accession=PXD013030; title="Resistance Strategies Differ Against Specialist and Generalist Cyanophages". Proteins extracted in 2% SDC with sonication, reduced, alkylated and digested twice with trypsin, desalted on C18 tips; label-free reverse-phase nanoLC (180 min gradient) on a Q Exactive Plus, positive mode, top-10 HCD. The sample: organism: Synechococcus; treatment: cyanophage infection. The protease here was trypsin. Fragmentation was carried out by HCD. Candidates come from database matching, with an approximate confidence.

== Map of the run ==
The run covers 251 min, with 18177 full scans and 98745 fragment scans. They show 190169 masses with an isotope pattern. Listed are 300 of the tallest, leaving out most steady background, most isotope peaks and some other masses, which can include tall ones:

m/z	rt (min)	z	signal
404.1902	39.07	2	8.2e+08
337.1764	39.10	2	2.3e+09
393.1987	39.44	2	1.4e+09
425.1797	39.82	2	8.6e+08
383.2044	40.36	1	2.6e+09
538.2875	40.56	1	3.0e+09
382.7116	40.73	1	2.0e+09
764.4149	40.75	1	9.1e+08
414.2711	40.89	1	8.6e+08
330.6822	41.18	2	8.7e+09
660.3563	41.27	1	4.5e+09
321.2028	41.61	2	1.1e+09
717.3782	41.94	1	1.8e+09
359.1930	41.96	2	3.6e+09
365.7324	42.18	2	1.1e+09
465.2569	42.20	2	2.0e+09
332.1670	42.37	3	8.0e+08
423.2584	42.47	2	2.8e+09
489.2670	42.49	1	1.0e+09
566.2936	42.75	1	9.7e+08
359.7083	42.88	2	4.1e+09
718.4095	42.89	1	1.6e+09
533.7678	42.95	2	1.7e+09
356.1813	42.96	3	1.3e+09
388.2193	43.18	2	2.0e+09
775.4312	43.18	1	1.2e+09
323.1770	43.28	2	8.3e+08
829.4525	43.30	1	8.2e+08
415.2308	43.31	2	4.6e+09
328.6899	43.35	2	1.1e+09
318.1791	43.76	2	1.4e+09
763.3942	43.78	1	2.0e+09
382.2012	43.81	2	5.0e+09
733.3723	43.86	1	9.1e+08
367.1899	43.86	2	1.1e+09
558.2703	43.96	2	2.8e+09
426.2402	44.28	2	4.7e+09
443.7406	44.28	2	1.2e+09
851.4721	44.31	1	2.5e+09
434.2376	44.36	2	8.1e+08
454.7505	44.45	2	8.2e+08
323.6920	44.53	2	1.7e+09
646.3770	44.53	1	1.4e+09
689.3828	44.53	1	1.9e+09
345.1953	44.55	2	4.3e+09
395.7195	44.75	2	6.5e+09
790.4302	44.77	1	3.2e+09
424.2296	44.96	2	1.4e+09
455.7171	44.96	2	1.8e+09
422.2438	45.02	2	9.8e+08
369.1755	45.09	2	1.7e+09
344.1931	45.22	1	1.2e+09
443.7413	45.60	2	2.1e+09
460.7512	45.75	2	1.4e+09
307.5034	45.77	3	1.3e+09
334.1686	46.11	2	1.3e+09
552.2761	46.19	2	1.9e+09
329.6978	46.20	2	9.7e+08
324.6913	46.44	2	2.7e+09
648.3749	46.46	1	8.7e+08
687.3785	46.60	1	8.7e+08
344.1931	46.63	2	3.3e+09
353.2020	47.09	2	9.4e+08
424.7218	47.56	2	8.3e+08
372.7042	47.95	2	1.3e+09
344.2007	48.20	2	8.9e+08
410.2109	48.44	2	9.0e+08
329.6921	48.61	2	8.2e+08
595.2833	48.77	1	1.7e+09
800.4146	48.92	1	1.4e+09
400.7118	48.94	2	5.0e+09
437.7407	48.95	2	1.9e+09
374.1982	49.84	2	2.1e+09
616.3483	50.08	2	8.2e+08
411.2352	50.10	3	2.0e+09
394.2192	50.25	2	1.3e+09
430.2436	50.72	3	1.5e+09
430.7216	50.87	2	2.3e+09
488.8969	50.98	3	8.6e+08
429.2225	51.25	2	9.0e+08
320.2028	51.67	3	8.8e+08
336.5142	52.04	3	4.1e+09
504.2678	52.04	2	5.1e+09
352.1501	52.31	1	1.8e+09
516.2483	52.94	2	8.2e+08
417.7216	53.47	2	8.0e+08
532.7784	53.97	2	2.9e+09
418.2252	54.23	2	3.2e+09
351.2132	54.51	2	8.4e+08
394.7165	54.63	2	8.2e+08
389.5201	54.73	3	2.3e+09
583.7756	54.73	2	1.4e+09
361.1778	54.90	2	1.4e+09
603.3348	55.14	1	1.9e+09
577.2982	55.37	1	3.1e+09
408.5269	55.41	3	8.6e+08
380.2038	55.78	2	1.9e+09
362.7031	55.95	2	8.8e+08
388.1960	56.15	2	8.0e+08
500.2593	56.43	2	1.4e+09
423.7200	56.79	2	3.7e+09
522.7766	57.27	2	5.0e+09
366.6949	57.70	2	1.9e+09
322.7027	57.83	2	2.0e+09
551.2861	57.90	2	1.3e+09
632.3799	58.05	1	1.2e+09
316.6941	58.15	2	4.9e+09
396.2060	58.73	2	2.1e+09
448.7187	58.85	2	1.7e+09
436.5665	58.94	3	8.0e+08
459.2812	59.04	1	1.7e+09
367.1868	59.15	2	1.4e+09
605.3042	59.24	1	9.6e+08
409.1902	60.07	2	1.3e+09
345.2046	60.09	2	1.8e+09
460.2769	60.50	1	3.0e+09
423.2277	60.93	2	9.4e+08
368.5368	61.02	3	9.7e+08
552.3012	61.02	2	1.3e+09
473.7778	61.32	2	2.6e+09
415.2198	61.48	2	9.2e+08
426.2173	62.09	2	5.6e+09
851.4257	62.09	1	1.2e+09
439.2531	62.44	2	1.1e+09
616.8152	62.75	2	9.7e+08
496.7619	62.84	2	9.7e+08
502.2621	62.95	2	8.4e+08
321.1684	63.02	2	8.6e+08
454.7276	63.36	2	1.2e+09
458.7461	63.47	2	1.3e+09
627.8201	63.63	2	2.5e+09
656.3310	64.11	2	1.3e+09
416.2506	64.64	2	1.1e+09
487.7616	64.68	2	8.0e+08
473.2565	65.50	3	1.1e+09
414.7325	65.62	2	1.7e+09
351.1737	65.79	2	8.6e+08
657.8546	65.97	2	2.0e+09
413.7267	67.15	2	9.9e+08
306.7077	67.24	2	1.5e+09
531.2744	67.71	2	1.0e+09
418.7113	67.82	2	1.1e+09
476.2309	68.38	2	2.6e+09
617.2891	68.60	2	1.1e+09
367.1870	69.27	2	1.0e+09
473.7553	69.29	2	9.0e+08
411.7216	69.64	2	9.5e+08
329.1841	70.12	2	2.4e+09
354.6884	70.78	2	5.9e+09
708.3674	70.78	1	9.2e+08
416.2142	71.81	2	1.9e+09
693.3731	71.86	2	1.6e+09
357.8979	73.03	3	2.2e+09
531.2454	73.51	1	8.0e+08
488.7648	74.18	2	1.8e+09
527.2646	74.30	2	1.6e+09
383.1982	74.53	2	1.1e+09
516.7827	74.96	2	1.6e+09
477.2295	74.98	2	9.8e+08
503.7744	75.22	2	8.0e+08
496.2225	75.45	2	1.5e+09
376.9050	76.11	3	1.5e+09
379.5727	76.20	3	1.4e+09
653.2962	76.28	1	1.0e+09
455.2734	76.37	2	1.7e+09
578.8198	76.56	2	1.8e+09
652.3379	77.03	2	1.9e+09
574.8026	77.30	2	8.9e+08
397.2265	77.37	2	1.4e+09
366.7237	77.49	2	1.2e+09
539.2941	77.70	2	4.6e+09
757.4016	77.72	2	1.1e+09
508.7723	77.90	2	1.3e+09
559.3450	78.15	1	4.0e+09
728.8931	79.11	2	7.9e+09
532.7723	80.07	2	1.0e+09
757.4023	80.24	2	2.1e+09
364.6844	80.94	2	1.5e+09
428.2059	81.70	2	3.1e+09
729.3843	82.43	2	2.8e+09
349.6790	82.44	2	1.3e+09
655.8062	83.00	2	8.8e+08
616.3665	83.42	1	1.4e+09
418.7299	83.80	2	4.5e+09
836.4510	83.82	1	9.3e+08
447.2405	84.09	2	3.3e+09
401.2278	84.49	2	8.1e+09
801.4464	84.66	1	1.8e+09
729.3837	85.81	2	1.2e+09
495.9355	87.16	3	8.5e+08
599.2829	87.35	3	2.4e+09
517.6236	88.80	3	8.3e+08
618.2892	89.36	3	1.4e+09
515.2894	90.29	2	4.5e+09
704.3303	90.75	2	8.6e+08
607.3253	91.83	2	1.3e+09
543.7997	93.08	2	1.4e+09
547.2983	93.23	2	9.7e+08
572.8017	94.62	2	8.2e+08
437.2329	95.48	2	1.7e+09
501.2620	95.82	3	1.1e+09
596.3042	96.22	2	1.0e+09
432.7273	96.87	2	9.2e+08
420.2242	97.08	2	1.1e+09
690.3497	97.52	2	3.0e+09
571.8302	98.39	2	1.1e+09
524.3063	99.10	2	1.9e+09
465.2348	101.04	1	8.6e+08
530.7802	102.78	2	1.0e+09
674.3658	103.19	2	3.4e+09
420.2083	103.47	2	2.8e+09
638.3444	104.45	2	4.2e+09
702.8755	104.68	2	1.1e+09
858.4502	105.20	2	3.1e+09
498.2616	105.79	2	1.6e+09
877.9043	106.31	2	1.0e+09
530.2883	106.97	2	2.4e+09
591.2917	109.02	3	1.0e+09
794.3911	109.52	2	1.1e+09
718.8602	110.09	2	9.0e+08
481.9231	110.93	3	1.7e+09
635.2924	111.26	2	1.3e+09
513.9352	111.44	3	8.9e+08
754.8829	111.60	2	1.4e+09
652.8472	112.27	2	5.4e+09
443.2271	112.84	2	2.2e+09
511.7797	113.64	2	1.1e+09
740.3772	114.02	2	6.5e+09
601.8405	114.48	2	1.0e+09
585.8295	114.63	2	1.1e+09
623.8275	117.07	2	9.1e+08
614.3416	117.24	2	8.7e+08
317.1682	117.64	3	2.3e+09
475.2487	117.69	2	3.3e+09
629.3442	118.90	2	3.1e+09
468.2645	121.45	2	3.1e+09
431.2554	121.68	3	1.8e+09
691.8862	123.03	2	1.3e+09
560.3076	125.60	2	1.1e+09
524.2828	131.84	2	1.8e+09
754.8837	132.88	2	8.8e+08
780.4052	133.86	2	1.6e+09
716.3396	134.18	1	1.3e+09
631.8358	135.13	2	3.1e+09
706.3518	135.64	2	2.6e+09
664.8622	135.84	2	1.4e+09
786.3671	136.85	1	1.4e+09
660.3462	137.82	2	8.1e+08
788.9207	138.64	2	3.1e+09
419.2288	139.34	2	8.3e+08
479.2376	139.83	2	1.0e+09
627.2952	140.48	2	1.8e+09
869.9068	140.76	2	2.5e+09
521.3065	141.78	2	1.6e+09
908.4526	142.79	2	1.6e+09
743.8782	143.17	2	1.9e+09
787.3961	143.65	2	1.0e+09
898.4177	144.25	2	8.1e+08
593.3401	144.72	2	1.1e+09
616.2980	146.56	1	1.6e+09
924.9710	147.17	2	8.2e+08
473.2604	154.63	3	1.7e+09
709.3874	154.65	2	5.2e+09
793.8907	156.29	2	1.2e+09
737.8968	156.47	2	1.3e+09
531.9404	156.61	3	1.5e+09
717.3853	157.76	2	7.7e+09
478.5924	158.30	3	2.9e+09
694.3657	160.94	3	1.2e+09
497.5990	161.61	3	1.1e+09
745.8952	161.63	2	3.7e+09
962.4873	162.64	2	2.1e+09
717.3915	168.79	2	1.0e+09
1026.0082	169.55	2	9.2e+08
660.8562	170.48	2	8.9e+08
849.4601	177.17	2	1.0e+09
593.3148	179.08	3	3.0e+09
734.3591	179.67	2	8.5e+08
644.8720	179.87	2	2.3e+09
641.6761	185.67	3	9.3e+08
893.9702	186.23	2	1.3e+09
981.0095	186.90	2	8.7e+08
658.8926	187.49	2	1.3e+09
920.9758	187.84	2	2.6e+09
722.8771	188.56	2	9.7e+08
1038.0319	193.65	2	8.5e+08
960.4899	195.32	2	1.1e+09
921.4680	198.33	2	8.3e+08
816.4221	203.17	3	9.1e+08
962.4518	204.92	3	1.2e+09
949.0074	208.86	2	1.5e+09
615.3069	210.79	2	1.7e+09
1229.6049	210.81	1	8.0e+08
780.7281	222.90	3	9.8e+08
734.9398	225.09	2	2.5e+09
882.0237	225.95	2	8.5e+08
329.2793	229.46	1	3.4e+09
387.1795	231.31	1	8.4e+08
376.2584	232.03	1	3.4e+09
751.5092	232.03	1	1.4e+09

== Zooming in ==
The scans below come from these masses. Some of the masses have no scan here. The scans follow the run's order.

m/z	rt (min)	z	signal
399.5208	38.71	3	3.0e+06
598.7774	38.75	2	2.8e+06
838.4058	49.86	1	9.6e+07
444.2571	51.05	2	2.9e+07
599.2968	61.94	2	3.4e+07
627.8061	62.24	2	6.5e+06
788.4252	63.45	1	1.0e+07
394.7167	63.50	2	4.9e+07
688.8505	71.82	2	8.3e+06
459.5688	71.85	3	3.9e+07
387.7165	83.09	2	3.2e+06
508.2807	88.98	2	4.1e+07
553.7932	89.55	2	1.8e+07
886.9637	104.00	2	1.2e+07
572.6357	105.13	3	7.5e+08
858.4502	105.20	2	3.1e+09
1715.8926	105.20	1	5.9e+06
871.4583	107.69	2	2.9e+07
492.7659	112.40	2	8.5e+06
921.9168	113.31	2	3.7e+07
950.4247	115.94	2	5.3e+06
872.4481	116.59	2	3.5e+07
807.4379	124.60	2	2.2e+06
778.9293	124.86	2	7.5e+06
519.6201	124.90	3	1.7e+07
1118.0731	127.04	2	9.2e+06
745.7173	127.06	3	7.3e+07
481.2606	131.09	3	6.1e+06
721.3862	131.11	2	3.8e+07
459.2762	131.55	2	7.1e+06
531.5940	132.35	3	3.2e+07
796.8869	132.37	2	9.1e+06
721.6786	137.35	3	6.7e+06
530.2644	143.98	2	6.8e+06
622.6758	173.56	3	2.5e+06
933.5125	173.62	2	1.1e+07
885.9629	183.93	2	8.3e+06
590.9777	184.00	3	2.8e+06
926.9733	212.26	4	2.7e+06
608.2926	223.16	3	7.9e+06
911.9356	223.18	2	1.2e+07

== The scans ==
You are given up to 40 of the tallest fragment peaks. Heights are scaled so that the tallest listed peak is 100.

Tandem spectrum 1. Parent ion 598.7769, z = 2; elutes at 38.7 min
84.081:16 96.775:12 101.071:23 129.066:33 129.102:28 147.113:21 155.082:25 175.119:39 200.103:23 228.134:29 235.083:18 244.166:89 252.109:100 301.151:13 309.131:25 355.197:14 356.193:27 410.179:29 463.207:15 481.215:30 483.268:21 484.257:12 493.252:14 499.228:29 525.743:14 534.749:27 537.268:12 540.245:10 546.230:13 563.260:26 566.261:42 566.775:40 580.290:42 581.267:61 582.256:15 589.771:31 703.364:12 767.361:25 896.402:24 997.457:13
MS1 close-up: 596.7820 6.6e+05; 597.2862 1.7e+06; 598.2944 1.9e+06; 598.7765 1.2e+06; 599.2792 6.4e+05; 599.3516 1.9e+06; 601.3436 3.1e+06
Ranked matches: {"GAATETEM(ox)KDK": 0.99}
Assigned peaks: K-NH3 immonium (84.081), a2+ (101.071), b2+ (129.066), y1-H2O+ (129.102), y1+ (147.113), b3+ (200.103), b4+ (301.151), y8++ (499.228), y9-H2O++ (525.743), y9++ (534.749), y4+ (537.268), p-CH4SO++ (566.775), p-H2O++ (589.771), y6-CH4SO+ (703.364), y6+ (767.361), y7+ (896.402), y8+ (997.457)

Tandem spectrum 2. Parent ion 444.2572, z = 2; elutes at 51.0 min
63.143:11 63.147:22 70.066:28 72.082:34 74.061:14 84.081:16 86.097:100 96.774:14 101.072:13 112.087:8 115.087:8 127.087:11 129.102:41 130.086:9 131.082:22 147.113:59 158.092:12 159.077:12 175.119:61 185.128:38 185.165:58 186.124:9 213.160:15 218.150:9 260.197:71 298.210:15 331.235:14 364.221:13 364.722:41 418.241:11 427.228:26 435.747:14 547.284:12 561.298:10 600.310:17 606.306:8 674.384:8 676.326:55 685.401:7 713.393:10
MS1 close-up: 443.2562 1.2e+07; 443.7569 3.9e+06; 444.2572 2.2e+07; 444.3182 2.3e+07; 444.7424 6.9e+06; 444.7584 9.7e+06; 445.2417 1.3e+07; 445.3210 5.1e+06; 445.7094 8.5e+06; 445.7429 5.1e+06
Ranked matches: {"(cam)-RGESLIR": 0.15, "RGE(cam)SLIR": 0.10, "TGPRSTIR": 0.05}
Assigned peaks under the best match: L/I immonium (86.097), R-NH3 immonium (112.087), y1-NH3+ (158.092), y1+ (175.119), p-NH3++ (435.747), b5+ (600.310), y6+ (674.384), a6+ (685.401), b6+ (713.393)

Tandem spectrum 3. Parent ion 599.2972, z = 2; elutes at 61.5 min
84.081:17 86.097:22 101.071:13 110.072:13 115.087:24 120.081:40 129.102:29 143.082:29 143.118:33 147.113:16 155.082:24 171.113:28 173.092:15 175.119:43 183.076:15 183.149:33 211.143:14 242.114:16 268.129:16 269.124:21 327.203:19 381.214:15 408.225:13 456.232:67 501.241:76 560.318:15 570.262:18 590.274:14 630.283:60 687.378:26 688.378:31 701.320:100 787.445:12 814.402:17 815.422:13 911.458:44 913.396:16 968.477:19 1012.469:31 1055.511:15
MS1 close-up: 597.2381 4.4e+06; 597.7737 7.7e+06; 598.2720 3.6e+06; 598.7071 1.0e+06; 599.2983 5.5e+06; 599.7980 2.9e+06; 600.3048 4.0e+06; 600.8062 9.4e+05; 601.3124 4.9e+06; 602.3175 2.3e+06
Ranked matches: {"AASGPIAEPNDR": 0.99}
Assigned peaks: L/I immonium (86.097), a2+ (115.087), b2+ (143.082), GP internal (155.082), y1+ (175.119), PI-CO internal (183.149), PI internal (211.143), SGP internal (242.114), b4-H2O+ (269.124), y8++ (456.232), y4+ (501.241), y5+ (630.283), y6+ (701.320), y7+ (814.402), y8+ (911.458), y9+ (968.477), y10+ (1055.511)

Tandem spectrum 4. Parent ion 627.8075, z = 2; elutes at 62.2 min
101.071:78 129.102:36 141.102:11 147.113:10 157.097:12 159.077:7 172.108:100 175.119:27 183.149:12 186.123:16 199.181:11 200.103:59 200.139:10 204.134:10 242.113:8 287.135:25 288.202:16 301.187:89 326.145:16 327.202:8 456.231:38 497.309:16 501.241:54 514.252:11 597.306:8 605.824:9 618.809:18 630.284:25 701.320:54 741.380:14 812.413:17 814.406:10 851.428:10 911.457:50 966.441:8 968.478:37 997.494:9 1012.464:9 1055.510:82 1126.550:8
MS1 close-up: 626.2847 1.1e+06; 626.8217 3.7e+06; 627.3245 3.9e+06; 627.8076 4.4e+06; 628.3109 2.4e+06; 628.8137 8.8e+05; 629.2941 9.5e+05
Against scan 3, the neutral mass is about 57.02 Da heavier. The peaks in common include scan 3's y4+, y5+, y6+, y7+, y8+, y8++, y9+ and y10+. Shifted by that mass: scan 3's b2+ to 200.103.
Ranked matches: {"(cam)-AASGPIAEPNDR": 0.85}
Assigned peaks: a1+ (101.071), AS internal (159.077), a2+ (172.108), y1+ (175.119), b2+ (200.103), SGP internal (242.113), b3+ (287.135), b4-H2O+ (326.145), y8++ (456.231), y4+ (501.241), y5+ (630.284), y6+ (701.320), y7+ (814.406), b9+ (851.428), y8+ (911.457), y9+ (968.478), y10+ (1055.510), y11+ (1126.550)

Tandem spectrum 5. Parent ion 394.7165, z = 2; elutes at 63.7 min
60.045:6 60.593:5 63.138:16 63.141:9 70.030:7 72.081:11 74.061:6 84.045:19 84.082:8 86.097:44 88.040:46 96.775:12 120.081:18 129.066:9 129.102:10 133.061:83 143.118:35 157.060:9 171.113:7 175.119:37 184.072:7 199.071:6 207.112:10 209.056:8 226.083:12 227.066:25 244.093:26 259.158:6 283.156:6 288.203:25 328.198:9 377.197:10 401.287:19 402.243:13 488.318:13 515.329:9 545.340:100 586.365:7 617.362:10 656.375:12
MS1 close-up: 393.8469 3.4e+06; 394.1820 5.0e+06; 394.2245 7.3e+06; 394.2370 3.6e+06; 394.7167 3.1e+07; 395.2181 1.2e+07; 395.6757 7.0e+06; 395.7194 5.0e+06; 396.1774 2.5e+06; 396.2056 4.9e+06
Ranked matches: {"DQGSLIR": 0.95}
Assigned peaks: S immonium (60.045), Q-NH3 immonium (84.045), L/I immonium (86.097), a1+ (88.040), y1+ (175.119), b2-H2O+ (226.083), b2-NH3+ (227.066), b2+ (244.093), y2+ (288.203), y6-H2O++ (328.198), y3+ (401.287), y4+ (488.318), y5+ (545.340), y6-NH3+ (656.375)

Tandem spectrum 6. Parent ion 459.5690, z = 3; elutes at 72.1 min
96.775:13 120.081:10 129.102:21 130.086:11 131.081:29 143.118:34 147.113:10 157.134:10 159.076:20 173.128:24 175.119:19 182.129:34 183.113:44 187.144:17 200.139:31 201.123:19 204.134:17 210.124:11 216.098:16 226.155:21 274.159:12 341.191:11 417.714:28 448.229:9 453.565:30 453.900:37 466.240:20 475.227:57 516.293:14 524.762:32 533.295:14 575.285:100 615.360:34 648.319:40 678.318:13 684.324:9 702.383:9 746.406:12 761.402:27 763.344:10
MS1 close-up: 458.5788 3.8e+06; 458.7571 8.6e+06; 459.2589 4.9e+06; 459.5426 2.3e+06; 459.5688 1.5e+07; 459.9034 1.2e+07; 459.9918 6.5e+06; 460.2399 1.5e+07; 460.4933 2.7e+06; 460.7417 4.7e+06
Ranked matches: {"QVTVDRPDYAGR": 0.99}
Assigned peaks: VT-CO internal (173.128), y1+ (175.119), VT-H2O internal (183.113), a2+ (200.139), VT internal (201.123), b2-H2O+ (210.124), b6-H2O++ (341.191), y7++ (417.714), y4-H2O+ (448.229), p-H2O+++ (453.565), p-H2O+++ isotope (453.900), y4+ (466.240), y8++ (475.227), y9++ (524.762), y10++ (575.285), y6+ (678.318)

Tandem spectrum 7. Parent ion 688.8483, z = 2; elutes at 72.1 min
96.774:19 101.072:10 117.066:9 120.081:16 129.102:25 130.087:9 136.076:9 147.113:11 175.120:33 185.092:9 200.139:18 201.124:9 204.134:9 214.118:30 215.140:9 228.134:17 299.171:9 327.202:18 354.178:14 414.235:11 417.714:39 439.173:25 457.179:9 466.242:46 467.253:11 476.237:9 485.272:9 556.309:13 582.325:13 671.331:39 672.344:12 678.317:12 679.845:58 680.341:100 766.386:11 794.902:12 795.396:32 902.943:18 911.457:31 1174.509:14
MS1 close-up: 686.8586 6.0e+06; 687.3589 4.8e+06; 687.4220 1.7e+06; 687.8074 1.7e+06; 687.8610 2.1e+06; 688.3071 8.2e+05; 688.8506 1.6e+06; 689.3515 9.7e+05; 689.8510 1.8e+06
Same neutral mass as scan 6, in a different charge state and at about the same time. Recurring here: scan 6's y1+, y4+, y6+ and y7++.
Ranked matches: {"QVTVDRPDYAGR": 0.90}
Assigned peaks: a1+ (101.072), Y immonium (136.076), y1+ (175.120), a2+ (200.139), VT internal (201.124), b2+ (228.134), y7++ (417.714), y4+ (466.242), y6+ (678.317), p-H2O++ (679.845), p-NH3++ (680.341), b8+ (911.457)

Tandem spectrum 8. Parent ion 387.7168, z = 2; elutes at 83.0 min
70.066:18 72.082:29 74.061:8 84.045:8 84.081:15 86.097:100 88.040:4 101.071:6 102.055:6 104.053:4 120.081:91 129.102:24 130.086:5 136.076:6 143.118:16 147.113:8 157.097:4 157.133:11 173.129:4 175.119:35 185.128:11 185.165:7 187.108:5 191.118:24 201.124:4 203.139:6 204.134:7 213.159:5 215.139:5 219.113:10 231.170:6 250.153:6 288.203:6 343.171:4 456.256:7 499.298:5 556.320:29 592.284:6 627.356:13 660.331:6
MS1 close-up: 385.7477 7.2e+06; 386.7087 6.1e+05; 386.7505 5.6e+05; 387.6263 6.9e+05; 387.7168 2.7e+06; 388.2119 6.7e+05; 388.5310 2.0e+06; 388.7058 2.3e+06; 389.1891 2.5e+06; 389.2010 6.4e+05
Ranked matches: {"FAGPNLR": 0.95}
Assigned peaks: P immonium (70.066), L/I immonium (86.097), F immonium (120.081), y1+ (175.119), a2+ (191.118), b2+ (219.113), y4++ (250.153), y2+ (288.203), y4+ (499.298), y5+ (556.320), y6+ (627.356)

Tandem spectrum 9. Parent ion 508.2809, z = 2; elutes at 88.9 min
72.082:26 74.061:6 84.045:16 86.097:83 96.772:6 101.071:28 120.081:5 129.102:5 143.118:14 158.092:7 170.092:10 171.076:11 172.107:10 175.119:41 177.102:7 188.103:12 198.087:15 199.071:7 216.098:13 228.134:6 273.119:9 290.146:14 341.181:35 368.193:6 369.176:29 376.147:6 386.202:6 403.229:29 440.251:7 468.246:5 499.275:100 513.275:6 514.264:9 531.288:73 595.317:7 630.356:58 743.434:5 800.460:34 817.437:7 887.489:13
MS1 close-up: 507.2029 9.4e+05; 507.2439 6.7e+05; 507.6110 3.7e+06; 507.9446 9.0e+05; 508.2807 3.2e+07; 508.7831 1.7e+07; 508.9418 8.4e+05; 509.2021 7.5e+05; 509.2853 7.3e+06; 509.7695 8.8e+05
Ranked matches: {"QSGLVQIDR": 0.99}
Assigned peaks: V immonium (72.082), Q-NH3 immonium (84.045), L/I immonium (86.097), a1+ (101.071), y1-NH3+ (158.092), y1+ (175.119), a2+ (188.103), b2-H2O+ (198.087), b2-NH3+ (199.071), b2+ (216.098), VQ internal (228.134), b3+ (273.119), y2+ (290.146), b4-H2O+ (368.193), b4-NH3+ (369.176), b4+ (386.202), y3+ (403.229), b5-NH3+ (468.246), p-H2O++ (499.275), y4-H2O+ (513.275), y4-NH3+ (514.264), y4+ (531.288), b6-H2O+ (595.317), y5+ (630.356), y6+ (743.434), y7+ (800.460), y8+ (887.489)

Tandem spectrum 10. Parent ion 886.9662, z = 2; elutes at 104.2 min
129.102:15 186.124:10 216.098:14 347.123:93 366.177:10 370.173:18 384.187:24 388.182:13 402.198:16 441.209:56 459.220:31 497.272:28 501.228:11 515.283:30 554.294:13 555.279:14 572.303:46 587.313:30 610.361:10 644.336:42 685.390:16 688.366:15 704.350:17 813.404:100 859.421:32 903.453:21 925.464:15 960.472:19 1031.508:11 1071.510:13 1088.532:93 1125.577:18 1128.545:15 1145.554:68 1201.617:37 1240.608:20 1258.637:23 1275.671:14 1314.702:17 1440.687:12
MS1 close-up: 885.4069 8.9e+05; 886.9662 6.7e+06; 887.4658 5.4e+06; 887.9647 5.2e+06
Ranked matches: none found

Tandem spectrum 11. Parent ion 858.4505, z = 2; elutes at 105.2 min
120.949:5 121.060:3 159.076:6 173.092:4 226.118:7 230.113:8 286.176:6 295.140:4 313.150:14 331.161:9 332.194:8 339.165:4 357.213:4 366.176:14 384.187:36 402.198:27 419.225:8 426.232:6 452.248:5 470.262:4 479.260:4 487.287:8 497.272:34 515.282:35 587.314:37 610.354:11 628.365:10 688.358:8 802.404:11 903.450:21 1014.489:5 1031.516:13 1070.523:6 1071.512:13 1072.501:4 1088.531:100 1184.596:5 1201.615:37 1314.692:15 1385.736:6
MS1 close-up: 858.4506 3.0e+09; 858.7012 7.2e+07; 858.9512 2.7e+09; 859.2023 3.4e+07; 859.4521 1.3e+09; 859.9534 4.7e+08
Ranked matches: {"SAATALIGQTNTPASGGAK": 0.99}
Assigned peaks: b2+ (159.076), AT internal (173.092), b3+ (230.113), TAL internal (286.176), b4-H2O+ (313.150), b4+ (331.161), y4+ (332.194), ATAL internal (357.213), b5-H2O+ (384.187), b5+ (402.198), y5+ (419.225), a6+ (487.287), b6-H2O+ (497.272), b6+ (515.282), y7+ (587.314), b7-H2O+ (610.354), b7+ (628.365), y8+ (688.358), y9+ (802.404), y10+ (903.450), y11-NH3+ (1014.489), y11+ (1031.516), y12-H2O+ (1070.523), y12-NH3+ (1071.512), y12+ (1088.531), y13-NH3+ (1184.596), y13+ (1201.615), y14+ (1314.692), y15+ (1385.736)

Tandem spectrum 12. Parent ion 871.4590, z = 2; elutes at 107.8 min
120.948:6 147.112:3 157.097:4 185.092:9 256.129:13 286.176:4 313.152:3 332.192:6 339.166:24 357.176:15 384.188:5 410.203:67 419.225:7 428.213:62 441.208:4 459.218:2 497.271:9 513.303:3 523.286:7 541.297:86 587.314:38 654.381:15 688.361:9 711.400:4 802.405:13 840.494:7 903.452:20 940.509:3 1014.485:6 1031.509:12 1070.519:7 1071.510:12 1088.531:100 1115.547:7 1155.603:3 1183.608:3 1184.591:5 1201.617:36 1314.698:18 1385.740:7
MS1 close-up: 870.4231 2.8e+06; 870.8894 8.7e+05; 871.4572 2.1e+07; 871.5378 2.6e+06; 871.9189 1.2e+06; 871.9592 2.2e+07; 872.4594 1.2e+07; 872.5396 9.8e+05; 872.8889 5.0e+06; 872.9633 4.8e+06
Compared with scan 11, the neutral mass is about 26.02 Da heavier. The peaks in common include scan 11's y8+, y9+, y10+, y11+, y12+, y13+, y14+ and y15+. Moved by the same mass: scan 11's b2+ to 185.092, b3+ to 256.129, b4+ to 357.176, b5+ to 428.213, b6+ to 541.297.
Ranked matches: {"(+26)-SAATALIGQTNTPASGGAK": 0.85}
Assigned peaks: y1+ (147.112), a2+ (157.097), b2+ (185.092), b3+ (256.129), TAL internal (286.176), NTP internal (313.152), y4+ (332.192), b4-H2O+ (339.166), b4+ (357.176), NTPA internal (384.188), b5-H2O+ (410.203), y5+ (419.225), b5+ (428.213), PASGGA internal (441.208), a6+ (513.303), b6-H2O+ (523.286), b6+ (541.297), y7+ (587.314), b7+ (654.381), y8+ (688.361), b8+ (711.400), y9+ (802.405), y10+ (903.452), b10+ (940.509), y11-NH3+ (1014.485), y11+ (1031.509), y12-H2O+ (1070.519), y12-NH3+ (1071.510), y12+ (1088.531), b12+ (1155.603), y13-H2O+ (1183.608), y13-NH3+ (1184.591), y13+ (1201.617), y14+ (1314.698), y15+ (1385.740)

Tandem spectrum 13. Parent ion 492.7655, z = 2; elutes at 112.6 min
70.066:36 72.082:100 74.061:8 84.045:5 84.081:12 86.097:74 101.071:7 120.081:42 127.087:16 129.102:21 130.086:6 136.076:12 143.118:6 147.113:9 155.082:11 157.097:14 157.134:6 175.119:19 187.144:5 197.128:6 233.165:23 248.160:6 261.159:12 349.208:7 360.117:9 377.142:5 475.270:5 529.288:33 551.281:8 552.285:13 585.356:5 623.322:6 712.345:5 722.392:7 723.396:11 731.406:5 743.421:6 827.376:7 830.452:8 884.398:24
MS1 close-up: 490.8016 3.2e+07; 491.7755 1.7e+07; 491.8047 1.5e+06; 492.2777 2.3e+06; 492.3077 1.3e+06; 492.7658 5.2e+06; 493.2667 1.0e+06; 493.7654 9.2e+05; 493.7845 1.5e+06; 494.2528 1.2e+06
Ranked matches: {"GPSTLPAWR": 0.95}
Assigned peaks: P immonium (70.066), T immonium (74.061), L/I immonium (86.097), a2+ (127.087), b2+ (155.082), y1+ (175.119), y4+ (529.288), y6+ (743.421), y7+ (830.452)

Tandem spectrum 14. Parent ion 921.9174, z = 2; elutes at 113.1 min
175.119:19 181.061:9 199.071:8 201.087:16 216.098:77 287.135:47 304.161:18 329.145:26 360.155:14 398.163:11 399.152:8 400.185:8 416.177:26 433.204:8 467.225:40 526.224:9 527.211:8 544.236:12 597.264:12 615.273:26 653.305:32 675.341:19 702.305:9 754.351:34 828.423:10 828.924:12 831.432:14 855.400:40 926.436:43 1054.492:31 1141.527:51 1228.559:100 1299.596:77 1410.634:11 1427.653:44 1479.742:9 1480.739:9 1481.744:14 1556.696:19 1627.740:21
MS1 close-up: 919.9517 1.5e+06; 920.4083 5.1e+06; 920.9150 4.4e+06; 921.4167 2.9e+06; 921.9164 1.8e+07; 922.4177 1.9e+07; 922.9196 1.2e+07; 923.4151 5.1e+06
Ranked matches: {"SQAEQASSQATTWYER": 0.99}
Assigned peaks: y1+ (175.119), b2-NH3+ (199.071), AE internal (201.087), b2+ (216.098), b3+ (287.135), y2+ (304.161), QAE internal (329.145), b4-H2O+ (398.163), b4-NH3+ (399.152), AEQA internal (400.185), b4+ (416.177), y3+ (467.225), b5-H2O+ (526.224), b5-NH3+ (527.211), b5+ (544.236), b6-H2O+ (597.264), b6+ (615.273), y4+ (653.305), b7+ (702.305), y5+ (754.351), y6+ (855.400), y7+ (926.436), y8+ (1054.492), y9+ (1141.527), y10+ (1228.559), y11+ (1299.596), y12-NH3+ (1410.634), y12+ (1427.653), y13+ (1556.696), y14+ (1627.740)

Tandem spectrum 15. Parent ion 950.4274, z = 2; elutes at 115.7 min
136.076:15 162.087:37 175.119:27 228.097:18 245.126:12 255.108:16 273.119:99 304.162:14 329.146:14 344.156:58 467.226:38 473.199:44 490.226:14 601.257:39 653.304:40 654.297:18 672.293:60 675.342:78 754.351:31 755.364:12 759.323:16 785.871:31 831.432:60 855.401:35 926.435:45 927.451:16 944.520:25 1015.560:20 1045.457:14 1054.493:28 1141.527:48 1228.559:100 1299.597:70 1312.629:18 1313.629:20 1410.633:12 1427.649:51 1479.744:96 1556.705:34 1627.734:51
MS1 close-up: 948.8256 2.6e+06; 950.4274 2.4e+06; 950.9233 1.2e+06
Relative to scan 14, the neutral mass is about 57.02 Da heavier. The peaks in common include that scan's y7+, y8+, y9+, y10+, y11+, y12+, y13+ and y14+. Moved by the same mass: scan 14's b2+ to 273.119, b3+ to 344.156, b4+ to 473.199, b5+ to 601.257, b6+ to 672.293.
Ranked matches: {"(cam)-SQAEQASSQATTWYER": 0.75}
Assigned peaks: Y immonium (136.076), y1+ (175.119), a2+ (245.126), b2-H2O+ (255.108), b2+ (273.119), y2+ (304.162), QAE internal (329.146), b3+ (344.156), y3+ (467.226), b4+ (473.199), b5+ (601.257), y4+ (653.304), b6+ (672.293), y5+ (754.351), b7+ (759.323), y6+ (855.401), y7+ (926.435), b10+ (1045.457), y8+ (1054.493), y9+ (1141.527), y10+ (1228.559), y11+ (1299.597), y12-NH3+ (1410.633), y12+ (1427.649), y13+ (1556.705), y14+ (1627.734)

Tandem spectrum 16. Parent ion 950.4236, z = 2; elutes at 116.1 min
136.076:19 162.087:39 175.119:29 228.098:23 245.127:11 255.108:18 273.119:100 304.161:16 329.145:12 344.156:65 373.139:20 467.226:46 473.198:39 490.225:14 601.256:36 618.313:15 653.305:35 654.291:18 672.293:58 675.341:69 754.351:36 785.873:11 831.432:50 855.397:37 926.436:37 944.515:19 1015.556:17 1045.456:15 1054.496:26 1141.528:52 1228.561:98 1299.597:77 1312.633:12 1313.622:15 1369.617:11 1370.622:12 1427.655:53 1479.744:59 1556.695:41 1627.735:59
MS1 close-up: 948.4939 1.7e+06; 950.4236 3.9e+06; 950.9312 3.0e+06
Relative to scan 14, this peptide measures about 57.01 Da heavier. Recurring here: scan 14's y7+, y8+, y9+, y10+, y11+, y12+, y13+ and y14+. Shifted by that mass: that scan's b3+ to 344.156, b4+ to 473.198, b5+ to 601.256, b6+ to 672.293.
Ranked matches: {"(cam)-SQAEQASSQATTWYER": 0.75}
Assigned peaks: Y immonium (136.076), y1+ (175.119), a2+ (245.127), b2-H2O+ (255.108), b2+ (273.119), y2+ (304.161), QAE internal (329.145), b3+ (344.156), y3+ (467.226), b4+ (473.198), b5+ (601.256), y4+ (653.305), b6+ (672.293), y5+ (754.351), y6+ (855.397), y7+ (926.436), b10+ (1045.456), y8+ (1054.496), y9+ (1141.528), y10+ (1228.561), y11+ (1299.597), y12+ (1427.655), y13+ (1556.695), y14+ (1627.735)

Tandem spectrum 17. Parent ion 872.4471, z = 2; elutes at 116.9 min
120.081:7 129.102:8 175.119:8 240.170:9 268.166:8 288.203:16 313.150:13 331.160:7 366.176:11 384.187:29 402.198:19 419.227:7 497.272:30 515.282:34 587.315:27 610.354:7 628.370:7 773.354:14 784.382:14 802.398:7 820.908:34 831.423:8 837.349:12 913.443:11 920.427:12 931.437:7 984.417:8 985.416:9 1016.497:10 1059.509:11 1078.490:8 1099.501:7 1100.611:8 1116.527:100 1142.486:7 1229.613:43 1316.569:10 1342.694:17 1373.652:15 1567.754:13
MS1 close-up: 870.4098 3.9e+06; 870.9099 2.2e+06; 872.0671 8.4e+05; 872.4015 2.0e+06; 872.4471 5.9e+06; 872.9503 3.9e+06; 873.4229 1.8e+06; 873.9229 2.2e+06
Against scan 11, this peptide measures about 27.99 Da heavier. Recurring here: that scan's b4+, b5+, b6+, b7+, y5+, y7+ and y9+. Moved by the same mass: that scan's y10+ to 931.437, y11+ to 1059.509, y12+ to 1116.527, y13+ to 1229.613, y14+ to 1342.694.
Ranked matches: {"SAATALIGQT(fo)NTPASGGAK": 0.80, "SAATALIGQTNT(fo)PASGGAK": 0.10}
The doubt is over which residue is modified.
Assigned peaks under the best match: y1-H2O+ (129.102), b4-H2O+ (313.150), b4+ (331.160), b5-H2O+ (384.187), b5+ (402.198), y5+ (419.227), b6-H2O+ (497.272), b6+ (515.282), y7+ (587.315), b7-H2O+ (610.354), b7+ (628.370), y9+ (802.398), y10-H2O+ (913.443), y10+ (931.437), y11+ (1059.509), y12-NH3+ (1099.501), y12+ (1116.527), y13+ (1229.613), y14+ (1342.694)

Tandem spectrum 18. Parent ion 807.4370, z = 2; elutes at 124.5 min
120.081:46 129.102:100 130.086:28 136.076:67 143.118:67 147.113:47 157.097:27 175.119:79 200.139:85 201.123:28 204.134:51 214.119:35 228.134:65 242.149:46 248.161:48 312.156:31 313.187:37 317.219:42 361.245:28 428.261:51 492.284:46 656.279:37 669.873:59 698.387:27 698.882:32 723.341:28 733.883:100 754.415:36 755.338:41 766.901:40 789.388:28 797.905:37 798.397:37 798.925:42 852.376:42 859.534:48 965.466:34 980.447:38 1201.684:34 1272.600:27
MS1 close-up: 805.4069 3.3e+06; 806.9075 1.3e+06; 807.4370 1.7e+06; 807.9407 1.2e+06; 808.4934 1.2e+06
Ranked matches: {"AFH(cam)DQVGITGAVLTK": 0.50, "(cam)-AFHDQVGITGAVLTK": 0.15}
The doubt is over which residue is modified.
Assigned peaks under the best match: F immonium (120.081), y1-H2O+ (129.102), y1-NH3+ (130.086), y1+ (147.113), GAV internal (228.134), y2+ (248.161), y3+ (361.245), b5+ (656.279), y13++ (698.387), b6+ (755.338), p-NH3++ (798.925), y9+ (859.534), y12+ (1201.684)

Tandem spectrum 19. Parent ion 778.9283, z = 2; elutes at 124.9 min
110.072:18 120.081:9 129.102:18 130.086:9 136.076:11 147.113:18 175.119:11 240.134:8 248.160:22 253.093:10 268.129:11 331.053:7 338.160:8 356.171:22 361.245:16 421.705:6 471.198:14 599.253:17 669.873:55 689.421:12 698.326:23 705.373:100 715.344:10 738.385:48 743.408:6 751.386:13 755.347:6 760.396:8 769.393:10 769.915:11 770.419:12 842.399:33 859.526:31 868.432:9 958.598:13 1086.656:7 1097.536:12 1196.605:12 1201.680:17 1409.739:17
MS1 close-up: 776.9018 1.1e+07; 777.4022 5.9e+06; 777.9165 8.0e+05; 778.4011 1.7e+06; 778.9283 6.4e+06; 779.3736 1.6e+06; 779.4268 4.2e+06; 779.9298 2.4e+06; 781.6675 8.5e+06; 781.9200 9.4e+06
Ranked matches: {"AFHDQVGITGAVLTK": 0.99}
Assigned peaks: H immonium (110.072), F immonium (120.081), y1-H2O+ (129.102), y1-NH3+ (130.086), y1+ (147.113), y2+ (248.160), HD internal (253.093), b3-H2O+ (338.160), b3+ (356.171), y3+ (361.245), b4+ (471.198), b5+ (599.253), y13++ (669.873), y7+ (689.421), b6+ (698.326), y14++ (743.408), b7+ (755.347), p-H2O++ (769.915), p-NH3++ (770.419), y9+ (859.526), b8+ (868.432), y10+ (958.598), y11+ (1086.656), b11+ (1097.536), b12+ (1196.605), y12+ (1201.680)

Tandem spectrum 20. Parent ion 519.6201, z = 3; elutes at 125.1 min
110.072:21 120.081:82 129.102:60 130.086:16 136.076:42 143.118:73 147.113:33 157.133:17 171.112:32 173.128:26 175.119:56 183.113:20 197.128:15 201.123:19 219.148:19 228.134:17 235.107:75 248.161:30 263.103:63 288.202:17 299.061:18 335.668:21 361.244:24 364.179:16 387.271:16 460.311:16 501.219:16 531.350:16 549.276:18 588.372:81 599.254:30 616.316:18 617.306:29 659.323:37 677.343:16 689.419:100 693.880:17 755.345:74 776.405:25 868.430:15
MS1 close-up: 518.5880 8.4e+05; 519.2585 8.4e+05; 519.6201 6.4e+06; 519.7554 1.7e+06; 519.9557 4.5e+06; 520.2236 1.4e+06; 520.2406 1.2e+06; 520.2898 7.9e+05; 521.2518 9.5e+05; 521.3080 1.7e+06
Same neutral mass as scan 19, at another charge and at about the same time. The peaks in common include that scan's b5+, b7+, b8+, y1+, y2+, y3+ and y7+.
Ranked matches: {"AFHDQVGITGAVLTK": 0.99}
Assigned peaks: H immonium (110.072), F immonium (120.081), y1-H2O+ (129.102), y1-NH3+ (130.086), GI-CO internal (143.118), y1+ (147.113), GI internal (171.112), QV internal (228.134), y2+ (248.161), y3+ (361.244), y4+ (460.311), y5+ (531.350), b11++ (549.276), y6+ (588.372), b5+ (599.254), y7+ (689.419), b7+ (755.345), b8+ (868.430)

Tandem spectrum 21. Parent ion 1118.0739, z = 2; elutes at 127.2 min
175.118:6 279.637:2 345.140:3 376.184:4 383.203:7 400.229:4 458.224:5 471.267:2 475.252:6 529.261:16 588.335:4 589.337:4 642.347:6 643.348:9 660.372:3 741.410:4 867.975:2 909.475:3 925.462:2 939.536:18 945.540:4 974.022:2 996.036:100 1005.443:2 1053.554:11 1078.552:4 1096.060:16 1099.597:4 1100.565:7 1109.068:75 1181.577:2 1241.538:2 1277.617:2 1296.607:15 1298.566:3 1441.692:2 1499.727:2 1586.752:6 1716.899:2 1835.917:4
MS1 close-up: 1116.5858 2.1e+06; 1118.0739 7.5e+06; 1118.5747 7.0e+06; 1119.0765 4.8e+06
Ranked matches: {"EDGVTPTPVREDILNQAPQR": 0.90}
Assigned peaks: y1+ (175.118), y3-NH3+ (383.203), y3+ (400.229), y4+ (471.267), y16-NH3++ (909.475), y8+ (939.536), y18++ (996.036), y19++ (1053.554), p-H2O++ (1109.068), b11+ (1181.577), b12+ (1296.607), y15-NH3+ (1716.899), b17+ (1835.917)

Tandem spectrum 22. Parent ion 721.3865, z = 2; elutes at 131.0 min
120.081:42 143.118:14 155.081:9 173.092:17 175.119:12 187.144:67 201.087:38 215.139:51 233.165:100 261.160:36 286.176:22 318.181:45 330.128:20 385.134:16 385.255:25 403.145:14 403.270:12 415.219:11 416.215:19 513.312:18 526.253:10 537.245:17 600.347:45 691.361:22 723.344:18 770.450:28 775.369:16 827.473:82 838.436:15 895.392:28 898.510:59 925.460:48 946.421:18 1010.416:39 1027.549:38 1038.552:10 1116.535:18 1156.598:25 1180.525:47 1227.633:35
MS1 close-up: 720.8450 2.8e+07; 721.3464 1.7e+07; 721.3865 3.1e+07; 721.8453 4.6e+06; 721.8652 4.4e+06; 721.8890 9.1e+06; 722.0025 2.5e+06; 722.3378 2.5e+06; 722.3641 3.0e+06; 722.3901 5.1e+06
Ranked matches: {"TLAEEAGGLSGAPLR": 0.99}
Assigned peaks: AE-CO internal (173.092), y1+ (175.119), a2+ (187.144), AE internal (201.087), b2+ (215.139), b3+ (286.176), AEE internal (330.128), y3+ (385.255), b4+ (415.219), y5+ (513.312), b5-H2O+ (526.253), y6+ (600.347), y8+ (770.450), y9+ (827.473), y10+ (898.510), y11+ (1027.549), y12+ (1156.598), y13+ (1227.633)

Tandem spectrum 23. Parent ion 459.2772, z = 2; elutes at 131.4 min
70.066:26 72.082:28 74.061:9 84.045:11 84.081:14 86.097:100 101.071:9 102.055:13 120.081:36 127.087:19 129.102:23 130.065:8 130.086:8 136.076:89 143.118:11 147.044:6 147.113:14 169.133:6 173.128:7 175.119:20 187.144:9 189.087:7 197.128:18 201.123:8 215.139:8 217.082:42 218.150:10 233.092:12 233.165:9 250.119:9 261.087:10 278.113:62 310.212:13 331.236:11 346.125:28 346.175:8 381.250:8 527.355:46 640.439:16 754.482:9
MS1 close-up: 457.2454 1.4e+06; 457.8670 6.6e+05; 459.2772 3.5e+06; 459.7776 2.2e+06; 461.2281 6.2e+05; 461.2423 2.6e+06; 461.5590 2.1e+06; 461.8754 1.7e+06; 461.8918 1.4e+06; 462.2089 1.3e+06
Ranked matches: {"YNIPVLAK": 0.99}
Assigned peaks: P immonium (70.066), V immonium (72.082), K-NH3 immonium (84.081), L/I immonium (86.097), y1-H2O+ (129.102), y1-NH3+ (130.086), Y immonium (136.076), y1+ (147.113), PV-CO internal (169.133), PV internal (197.128), y2-NH3+ (201.123), y2+ (218.150), a2+ (250.119), b2-NH3+ (261.087), b2+ (278.113), IPV internal (310.212), y3+ (331.236), PVLA internal (381.250), y5+ (527.355), y6+ (640.439), y7+ (754.482)

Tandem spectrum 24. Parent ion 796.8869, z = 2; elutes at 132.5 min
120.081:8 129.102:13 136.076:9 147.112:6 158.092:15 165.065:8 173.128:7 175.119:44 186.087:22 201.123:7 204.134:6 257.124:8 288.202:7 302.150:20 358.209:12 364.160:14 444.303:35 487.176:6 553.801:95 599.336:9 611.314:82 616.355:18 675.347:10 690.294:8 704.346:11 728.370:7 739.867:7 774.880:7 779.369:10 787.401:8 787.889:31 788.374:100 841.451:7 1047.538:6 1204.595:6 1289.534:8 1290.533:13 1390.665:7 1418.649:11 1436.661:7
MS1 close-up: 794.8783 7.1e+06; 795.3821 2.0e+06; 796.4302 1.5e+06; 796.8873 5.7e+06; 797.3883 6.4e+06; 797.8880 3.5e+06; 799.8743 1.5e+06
Ranked matches: {"NAADDFTLEGDLRR": 0.99}
Assigned peaks: F immonium (120.081), a2+ (158.092), y1+ (175.119), b2+ (186.087), b3+ (257.124), y3+ (444.303), b5+ (487.176), y9++ (553.801), y10++ (611.314), y5+ (616.355), y12++ (704.346), y6-NH3+ (728.370), y13++ (739.867), p-NH3++ (788.374), y7-NH3+ (841.451), y10-NH3+ (1204.595), y12-NH3+ (1390.665), b13+ (1418.649)

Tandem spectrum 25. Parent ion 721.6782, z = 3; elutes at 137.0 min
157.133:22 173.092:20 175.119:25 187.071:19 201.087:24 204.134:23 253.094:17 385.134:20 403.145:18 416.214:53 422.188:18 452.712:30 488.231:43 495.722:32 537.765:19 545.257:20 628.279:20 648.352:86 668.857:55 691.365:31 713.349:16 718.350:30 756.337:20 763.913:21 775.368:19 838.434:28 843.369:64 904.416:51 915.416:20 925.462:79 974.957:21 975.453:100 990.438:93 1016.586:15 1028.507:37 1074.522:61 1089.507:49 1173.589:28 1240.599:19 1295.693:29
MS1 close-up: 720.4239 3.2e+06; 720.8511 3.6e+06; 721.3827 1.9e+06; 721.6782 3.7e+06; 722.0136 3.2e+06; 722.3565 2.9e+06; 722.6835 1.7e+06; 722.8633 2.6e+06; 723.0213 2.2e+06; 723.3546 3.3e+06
Ranked matches: {"RFDEAVGEAVVFSQDNHSR": 0.99}
Assigned peaks: EA-CO internal (173.092), y1+ (175.119), GE internal (187.071), EA internal (201.087), y7++ (422.188), b8++ (452.712), b9++ (488.231), y8++ (495.722), b10++ (537.765), y9++ (545.257), y5+ (628.279), b6+ (718.350), y6+ (756.337), b7+ (775.368), y7+ (843.369), b8+ (904.416), b9+ (975.453), y8+ (990.438), b10+ (1074.522), y9+ (1089.507), b11+ (1173.589)

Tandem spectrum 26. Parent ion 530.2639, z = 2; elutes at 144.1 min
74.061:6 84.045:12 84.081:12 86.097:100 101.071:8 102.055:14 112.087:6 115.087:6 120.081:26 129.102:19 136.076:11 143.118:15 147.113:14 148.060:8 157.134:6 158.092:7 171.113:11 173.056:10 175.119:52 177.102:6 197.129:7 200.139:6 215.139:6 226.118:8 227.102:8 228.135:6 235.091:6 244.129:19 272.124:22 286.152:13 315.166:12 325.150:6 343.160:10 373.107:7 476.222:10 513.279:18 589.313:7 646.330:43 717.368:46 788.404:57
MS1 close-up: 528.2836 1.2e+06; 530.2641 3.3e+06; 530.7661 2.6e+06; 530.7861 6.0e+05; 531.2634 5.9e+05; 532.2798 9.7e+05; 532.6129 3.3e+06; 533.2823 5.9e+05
Ranked matches: {"N(deam)GVAAGLWDR": 0.98}
Assigned peaks: L/I immonium (86.097), R-NH3 immonium (112.087), VA-CO internal (143.118), y1-NH3+ (158.092), VA internal (171.113), b2+ (173.056), y1+ (175.119), GVA internal (228.135), a3+ (244.129), b3+ (272.124), a4+ (315.166), b4-H2O+ (325.150), b4+ (343.160), y3+ (476.222), y4+ (589.313), y5+ (646.330), y6+ (717.368), y7+ (788.404)

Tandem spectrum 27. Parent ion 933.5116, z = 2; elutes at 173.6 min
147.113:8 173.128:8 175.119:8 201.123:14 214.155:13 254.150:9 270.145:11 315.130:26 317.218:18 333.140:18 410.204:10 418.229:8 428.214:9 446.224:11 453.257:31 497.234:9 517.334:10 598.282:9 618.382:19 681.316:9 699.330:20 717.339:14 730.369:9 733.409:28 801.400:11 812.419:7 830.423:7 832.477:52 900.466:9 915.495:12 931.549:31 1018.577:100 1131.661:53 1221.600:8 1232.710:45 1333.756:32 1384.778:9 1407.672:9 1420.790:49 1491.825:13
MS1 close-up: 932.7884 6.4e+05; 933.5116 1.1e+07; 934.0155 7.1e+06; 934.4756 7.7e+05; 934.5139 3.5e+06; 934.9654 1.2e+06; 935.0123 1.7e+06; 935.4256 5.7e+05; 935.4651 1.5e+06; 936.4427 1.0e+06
Ranked matches: {"ISSSASTTLSVVDTSIGIK": 0.99}
Assigned peaks: y1+ (147.113), a2+ (173.128), b2+ (201.123), b3-H2O+ (270.145), y3+ (317.218), SSSA internal (333.140), a5+ (418.229), b5-H2O+ (428.214), b5+ (446.224), y5+ (517.334), y6+ (618.382), b8-H2O+ (717.339), y7+ (733.409), b9-H2O+ (830.423), y8+ (832.477), y9+ (931.549), y10+ (1018.577), y11+ (1131.661), y12+ (1232.710), y13+ (1333.756), y14+ (1420.790), y15+ (1491.825)

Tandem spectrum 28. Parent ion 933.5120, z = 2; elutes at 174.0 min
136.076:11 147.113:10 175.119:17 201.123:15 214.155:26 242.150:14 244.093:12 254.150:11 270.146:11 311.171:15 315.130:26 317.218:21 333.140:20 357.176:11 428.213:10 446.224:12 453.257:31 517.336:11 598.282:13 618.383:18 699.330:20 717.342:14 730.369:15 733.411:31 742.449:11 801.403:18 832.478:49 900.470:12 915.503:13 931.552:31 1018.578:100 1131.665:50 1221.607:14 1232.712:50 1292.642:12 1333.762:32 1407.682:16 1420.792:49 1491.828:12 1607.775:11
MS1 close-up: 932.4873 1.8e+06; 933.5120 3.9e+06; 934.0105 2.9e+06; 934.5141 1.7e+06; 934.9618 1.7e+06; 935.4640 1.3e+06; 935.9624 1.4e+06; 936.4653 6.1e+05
The same precursor as scan 27 and at about the same time. Recurring here: scan 27's y8+, y9+, y10+, y11+, y12+, y13+, y14+ and y15+.
Ranked matches: {"ISSSASTTLSVVDTSIGIK": 0.99}
Assigned peaks: y1+ (147.113), b2+ (201.123), b3-H2O+ (270.146), y3+ (317.218), SSSA internal (333.140), b4-H2O+ (357.176), b5-H2O+ (428.213), b5+ (446.224), y5+ (517.336), y6+ (618.383), b8-H2O+ (717.342), y7+ (733.411), y8+ (832.478), y9+ (931.552), y10+ (1018.578), y11+ (1131.665), y12+ (1232.712), y13+ (1333.762), y14+ (1420.792), y15+ (1491.828)

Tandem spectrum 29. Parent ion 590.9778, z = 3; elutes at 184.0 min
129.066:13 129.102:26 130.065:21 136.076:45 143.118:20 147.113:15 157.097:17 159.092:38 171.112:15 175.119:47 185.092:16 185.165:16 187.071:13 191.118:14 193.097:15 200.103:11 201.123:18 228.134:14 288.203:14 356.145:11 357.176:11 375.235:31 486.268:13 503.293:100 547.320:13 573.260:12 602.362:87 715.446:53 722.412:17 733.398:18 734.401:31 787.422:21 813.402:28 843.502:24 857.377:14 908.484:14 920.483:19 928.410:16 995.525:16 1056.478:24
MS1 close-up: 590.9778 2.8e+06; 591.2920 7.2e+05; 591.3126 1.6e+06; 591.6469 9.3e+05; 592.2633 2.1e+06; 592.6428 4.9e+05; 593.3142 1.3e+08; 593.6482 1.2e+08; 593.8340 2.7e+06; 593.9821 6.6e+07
Ranked matches: {"LGGEWQEGAQLVQSIR": 0.99}
Assigned peaks: GA internal (129.066), a2+ (143.118), W immonium (159.092), b2+ (171.112), y1+ (175.119), GE internal (187.071), AQ internal (200.103), SI internal (201.123), b3+ (228.134), y2+ (288.203), b4+ (357.176), y3+ (375.235), y4-NH3+ (486.268), y4+ (503.293), y5+ (602.362), y6+ (715.446), y7+ (843.502), b8+ (857.377), b9+ (928.410), b10+ (1056.478)

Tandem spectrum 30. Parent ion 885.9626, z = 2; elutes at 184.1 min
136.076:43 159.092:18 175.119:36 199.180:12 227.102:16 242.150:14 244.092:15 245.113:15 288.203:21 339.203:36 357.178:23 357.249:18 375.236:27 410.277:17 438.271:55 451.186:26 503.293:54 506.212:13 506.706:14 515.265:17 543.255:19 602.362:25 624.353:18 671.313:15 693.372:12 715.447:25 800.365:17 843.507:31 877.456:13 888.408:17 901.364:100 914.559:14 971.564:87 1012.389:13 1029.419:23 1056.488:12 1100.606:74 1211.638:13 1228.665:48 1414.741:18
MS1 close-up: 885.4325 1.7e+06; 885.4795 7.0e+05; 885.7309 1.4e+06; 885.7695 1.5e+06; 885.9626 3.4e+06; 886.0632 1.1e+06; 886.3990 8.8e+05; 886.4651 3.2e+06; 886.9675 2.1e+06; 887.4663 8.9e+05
Same neutral mass as scan 29, in a different charge state and at about the same time. Shared peaks include that scan's b4+, y1+, y2+, y3+, y4+, y5+, y6+ and y7+.
Ranked matches: {"LGGEWQEGAQLVQSIR": 0.99}
Assigned peaks: W immonium (159.092), y1+ (175.119), QL internal (242.150), GGE internal (244.092), y2+ (288.203), b4+ (357.178), y3+ (375.236), y4+ (503.293), a5+ (515.265), b5+ (543.255), y5+ (602.362), b6+ (671.313), y6+ (715.447), b7+ (800.365), y7+ (843.507), p-NH3++ (877.456), y9+ (971.564), y10+ (1100.606), y11-NH3+ (1211.638), y11+ (1228.665), y12+ (1414.741)

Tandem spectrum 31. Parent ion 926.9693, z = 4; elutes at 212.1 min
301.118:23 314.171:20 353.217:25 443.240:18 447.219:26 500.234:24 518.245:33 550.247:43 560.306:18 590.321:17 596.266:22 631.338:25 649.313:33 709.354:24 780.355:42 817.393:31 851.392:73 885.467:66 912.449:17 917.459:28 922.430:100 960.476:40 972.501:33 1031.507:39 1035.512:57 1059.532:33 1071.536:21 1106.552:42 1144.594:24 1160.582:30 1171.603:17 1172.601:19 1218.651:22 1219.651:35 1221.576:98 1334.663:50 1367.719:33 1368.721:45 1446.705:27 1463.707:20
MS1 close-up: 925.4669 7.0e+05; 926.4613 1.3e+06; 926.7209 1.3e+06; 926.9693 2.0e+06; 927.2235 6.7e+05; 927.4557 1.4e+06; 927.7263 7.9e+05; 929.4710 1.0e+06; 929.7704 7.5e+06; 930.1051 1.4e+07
Ranked matches: {"LAELYLGSQGSILDTPEENLIGTQTSSPEVDNLAK selected as M+2": 0.60, "LAELYLGSQ(deam)GSILDTPEENLIGTQTSSPEVDNLAK selected as M+1": 0.15, "LAELYLGSQGSILDTPEEN(deam)LIGTQTSSPEVDNLAK selected as M+1": 0.10, "FDAFTKVVAQADARGQFISTSEIDALAAMVSDSNK selected as M+1": 0.05}
Assigned peaks under the best match: b3+ (314.171), y8++ (443.240), y5+ (560.306), b5+ (590.321), y8+ (885.467), y9+ (972.501), y10+ (1059.532), y20++ (1071.536), y11+ (1160.582), y14+ (1446.705), y28-NH3++ (1463.707)

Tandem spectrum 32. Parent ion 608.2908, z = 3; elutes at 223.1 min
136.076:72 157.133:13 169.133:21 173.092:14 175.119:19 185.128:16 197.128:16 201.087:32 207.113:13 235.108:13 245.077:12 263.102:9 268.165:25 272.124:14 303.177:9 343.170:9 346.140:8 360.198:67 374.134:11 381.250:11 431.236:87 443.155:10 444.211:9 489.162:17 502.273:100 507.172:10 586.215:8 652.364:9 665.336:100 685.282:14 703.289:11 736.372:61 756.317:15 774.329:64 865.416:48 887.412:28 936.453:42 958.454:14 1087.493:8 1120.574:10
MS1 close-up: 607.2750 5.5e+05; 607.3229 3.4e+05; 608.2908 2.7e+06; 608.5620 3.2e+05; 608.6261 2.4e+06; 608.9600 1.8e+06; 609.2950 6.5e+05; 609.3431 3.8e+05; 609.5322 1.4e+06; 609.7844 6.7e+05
Ranked matches: {"EDFDPVAIAEAYAAGGAR": 0.99}
Assigned peaks: Y immonium (136.076), AI-CO internal (157.133), PV-CO internal (169.133), AE-CO internal (173.092), y1+ (175.119), AI internal (185.128), PV internal (197.128), AE internal (201.087), AY-CO internal (207.113), AY internal (235.108), b2+ (245.077), DF internal (263.102), PVA internal (268.165), AEA internal (272.124), y3+ (303.177), y4-NH3+ (343.170), y4+ (360.198), b3-H2O+ (374.134), PVAI internal (381.250), y5+ (431.236), b4-H2O+ (489.162), y6+ (502.273), b4+ (507.172), b5-H2O+ (586.215), y7+ (665.336), b6-H2O+ (685.282), b6+ (703.289), y8+ (736.372), b7-H2O+ (756.317), b7+ (774.329), y9+ (865.416), b8+ (887.412), y10+ (936.453), b9+ (958.454), b10+ (1087.493), y12+ (1120.574)

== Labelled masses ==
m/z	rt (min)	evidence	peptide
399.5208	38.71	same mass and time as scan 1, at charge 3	GAATETEM(ox)KDK
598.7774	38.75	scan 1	GAATETEM(ox)KDK
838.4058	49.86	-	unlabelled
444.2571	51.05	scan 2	(cam)-RGESLIR (only a guess)
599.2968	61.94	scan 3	AASGPIAEPNDR
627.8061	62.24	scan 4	(cam)-AASGPIAEPNDR
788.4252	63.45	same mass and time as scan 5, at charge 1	DQGSLIR
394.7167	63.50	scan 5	DQGSLIR
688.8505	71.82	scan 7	QVTVDRPDYAGR
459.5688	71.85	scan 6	QVTVDRPDYAGR
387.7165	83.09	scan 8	FAGPNLR
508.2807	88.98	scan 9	QSGLVQIDR
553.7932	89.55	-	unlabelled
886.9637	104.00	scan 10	unlabelled
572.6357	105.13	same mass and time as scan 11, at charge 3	SAATALIGQTNTPASGGAK
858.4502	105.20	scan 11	SAATALIGQTNTPASGGAK
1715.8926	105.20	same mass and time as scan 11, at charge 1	SAATALIGQTNTPASGGAK
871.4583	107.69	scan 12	(+26)-SAATALIGQTNTPASGGAK
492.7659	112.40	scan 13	GPSTLPAWR
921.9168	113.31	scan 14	SQAEQASSQATTWYER
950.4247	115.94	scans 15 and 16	(cam)-SQAEQASSQATTWYER (uncertain)
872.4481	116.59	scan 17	SAATALIGQT(fo)NTPASGGAK (site uncertain)
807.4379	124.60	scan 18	AFH(cam)DQVGITGAVLTK (only a guess)
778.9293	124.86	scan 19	AFHDQVGITGAVLTK
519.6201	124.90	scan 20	AFHDQVGITGAVLTK
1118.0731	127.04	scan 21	EDGVTPTPVREDILNQAPQR
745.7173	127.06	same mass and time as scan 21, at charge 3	EDGVTPTPVREDILNQAPQR
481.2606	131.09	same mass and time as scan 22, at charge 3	TLAEEAGGLSGAPLR
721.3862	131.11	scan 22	TLAEEAGGLSGAPLR
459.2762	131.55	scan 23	YNIPVLAK
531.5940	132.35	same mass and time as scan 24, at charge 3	NAADDFTLEGDLRR
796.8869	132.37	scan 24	NAADDFTLEGDLRR
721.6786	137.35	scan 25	RFDEAVGEAVVFSQDNHSR
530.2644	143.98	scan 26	N(deam)GVAAGLWDR
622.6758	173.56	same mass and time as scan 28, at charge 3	ISSSASTTLSVVDTSIGIK
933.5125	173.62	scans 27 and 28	ISSSASTTLSVVDTSIGIK
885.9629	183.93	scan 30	LGGEWQEGAQLVQSIR
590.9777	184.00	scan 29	LGGEWQEGAQLVQSIR
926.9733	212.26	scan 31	LAELYLGSQGSILDTPEENLIGTQTSSPEVDNLAK selected as M+2 (uncertain)
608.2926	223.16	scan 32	EDFDPVAIAEAYAAGGAR
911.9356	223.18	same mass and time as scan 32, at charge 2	EDFDPVAIAEAYAAGGAR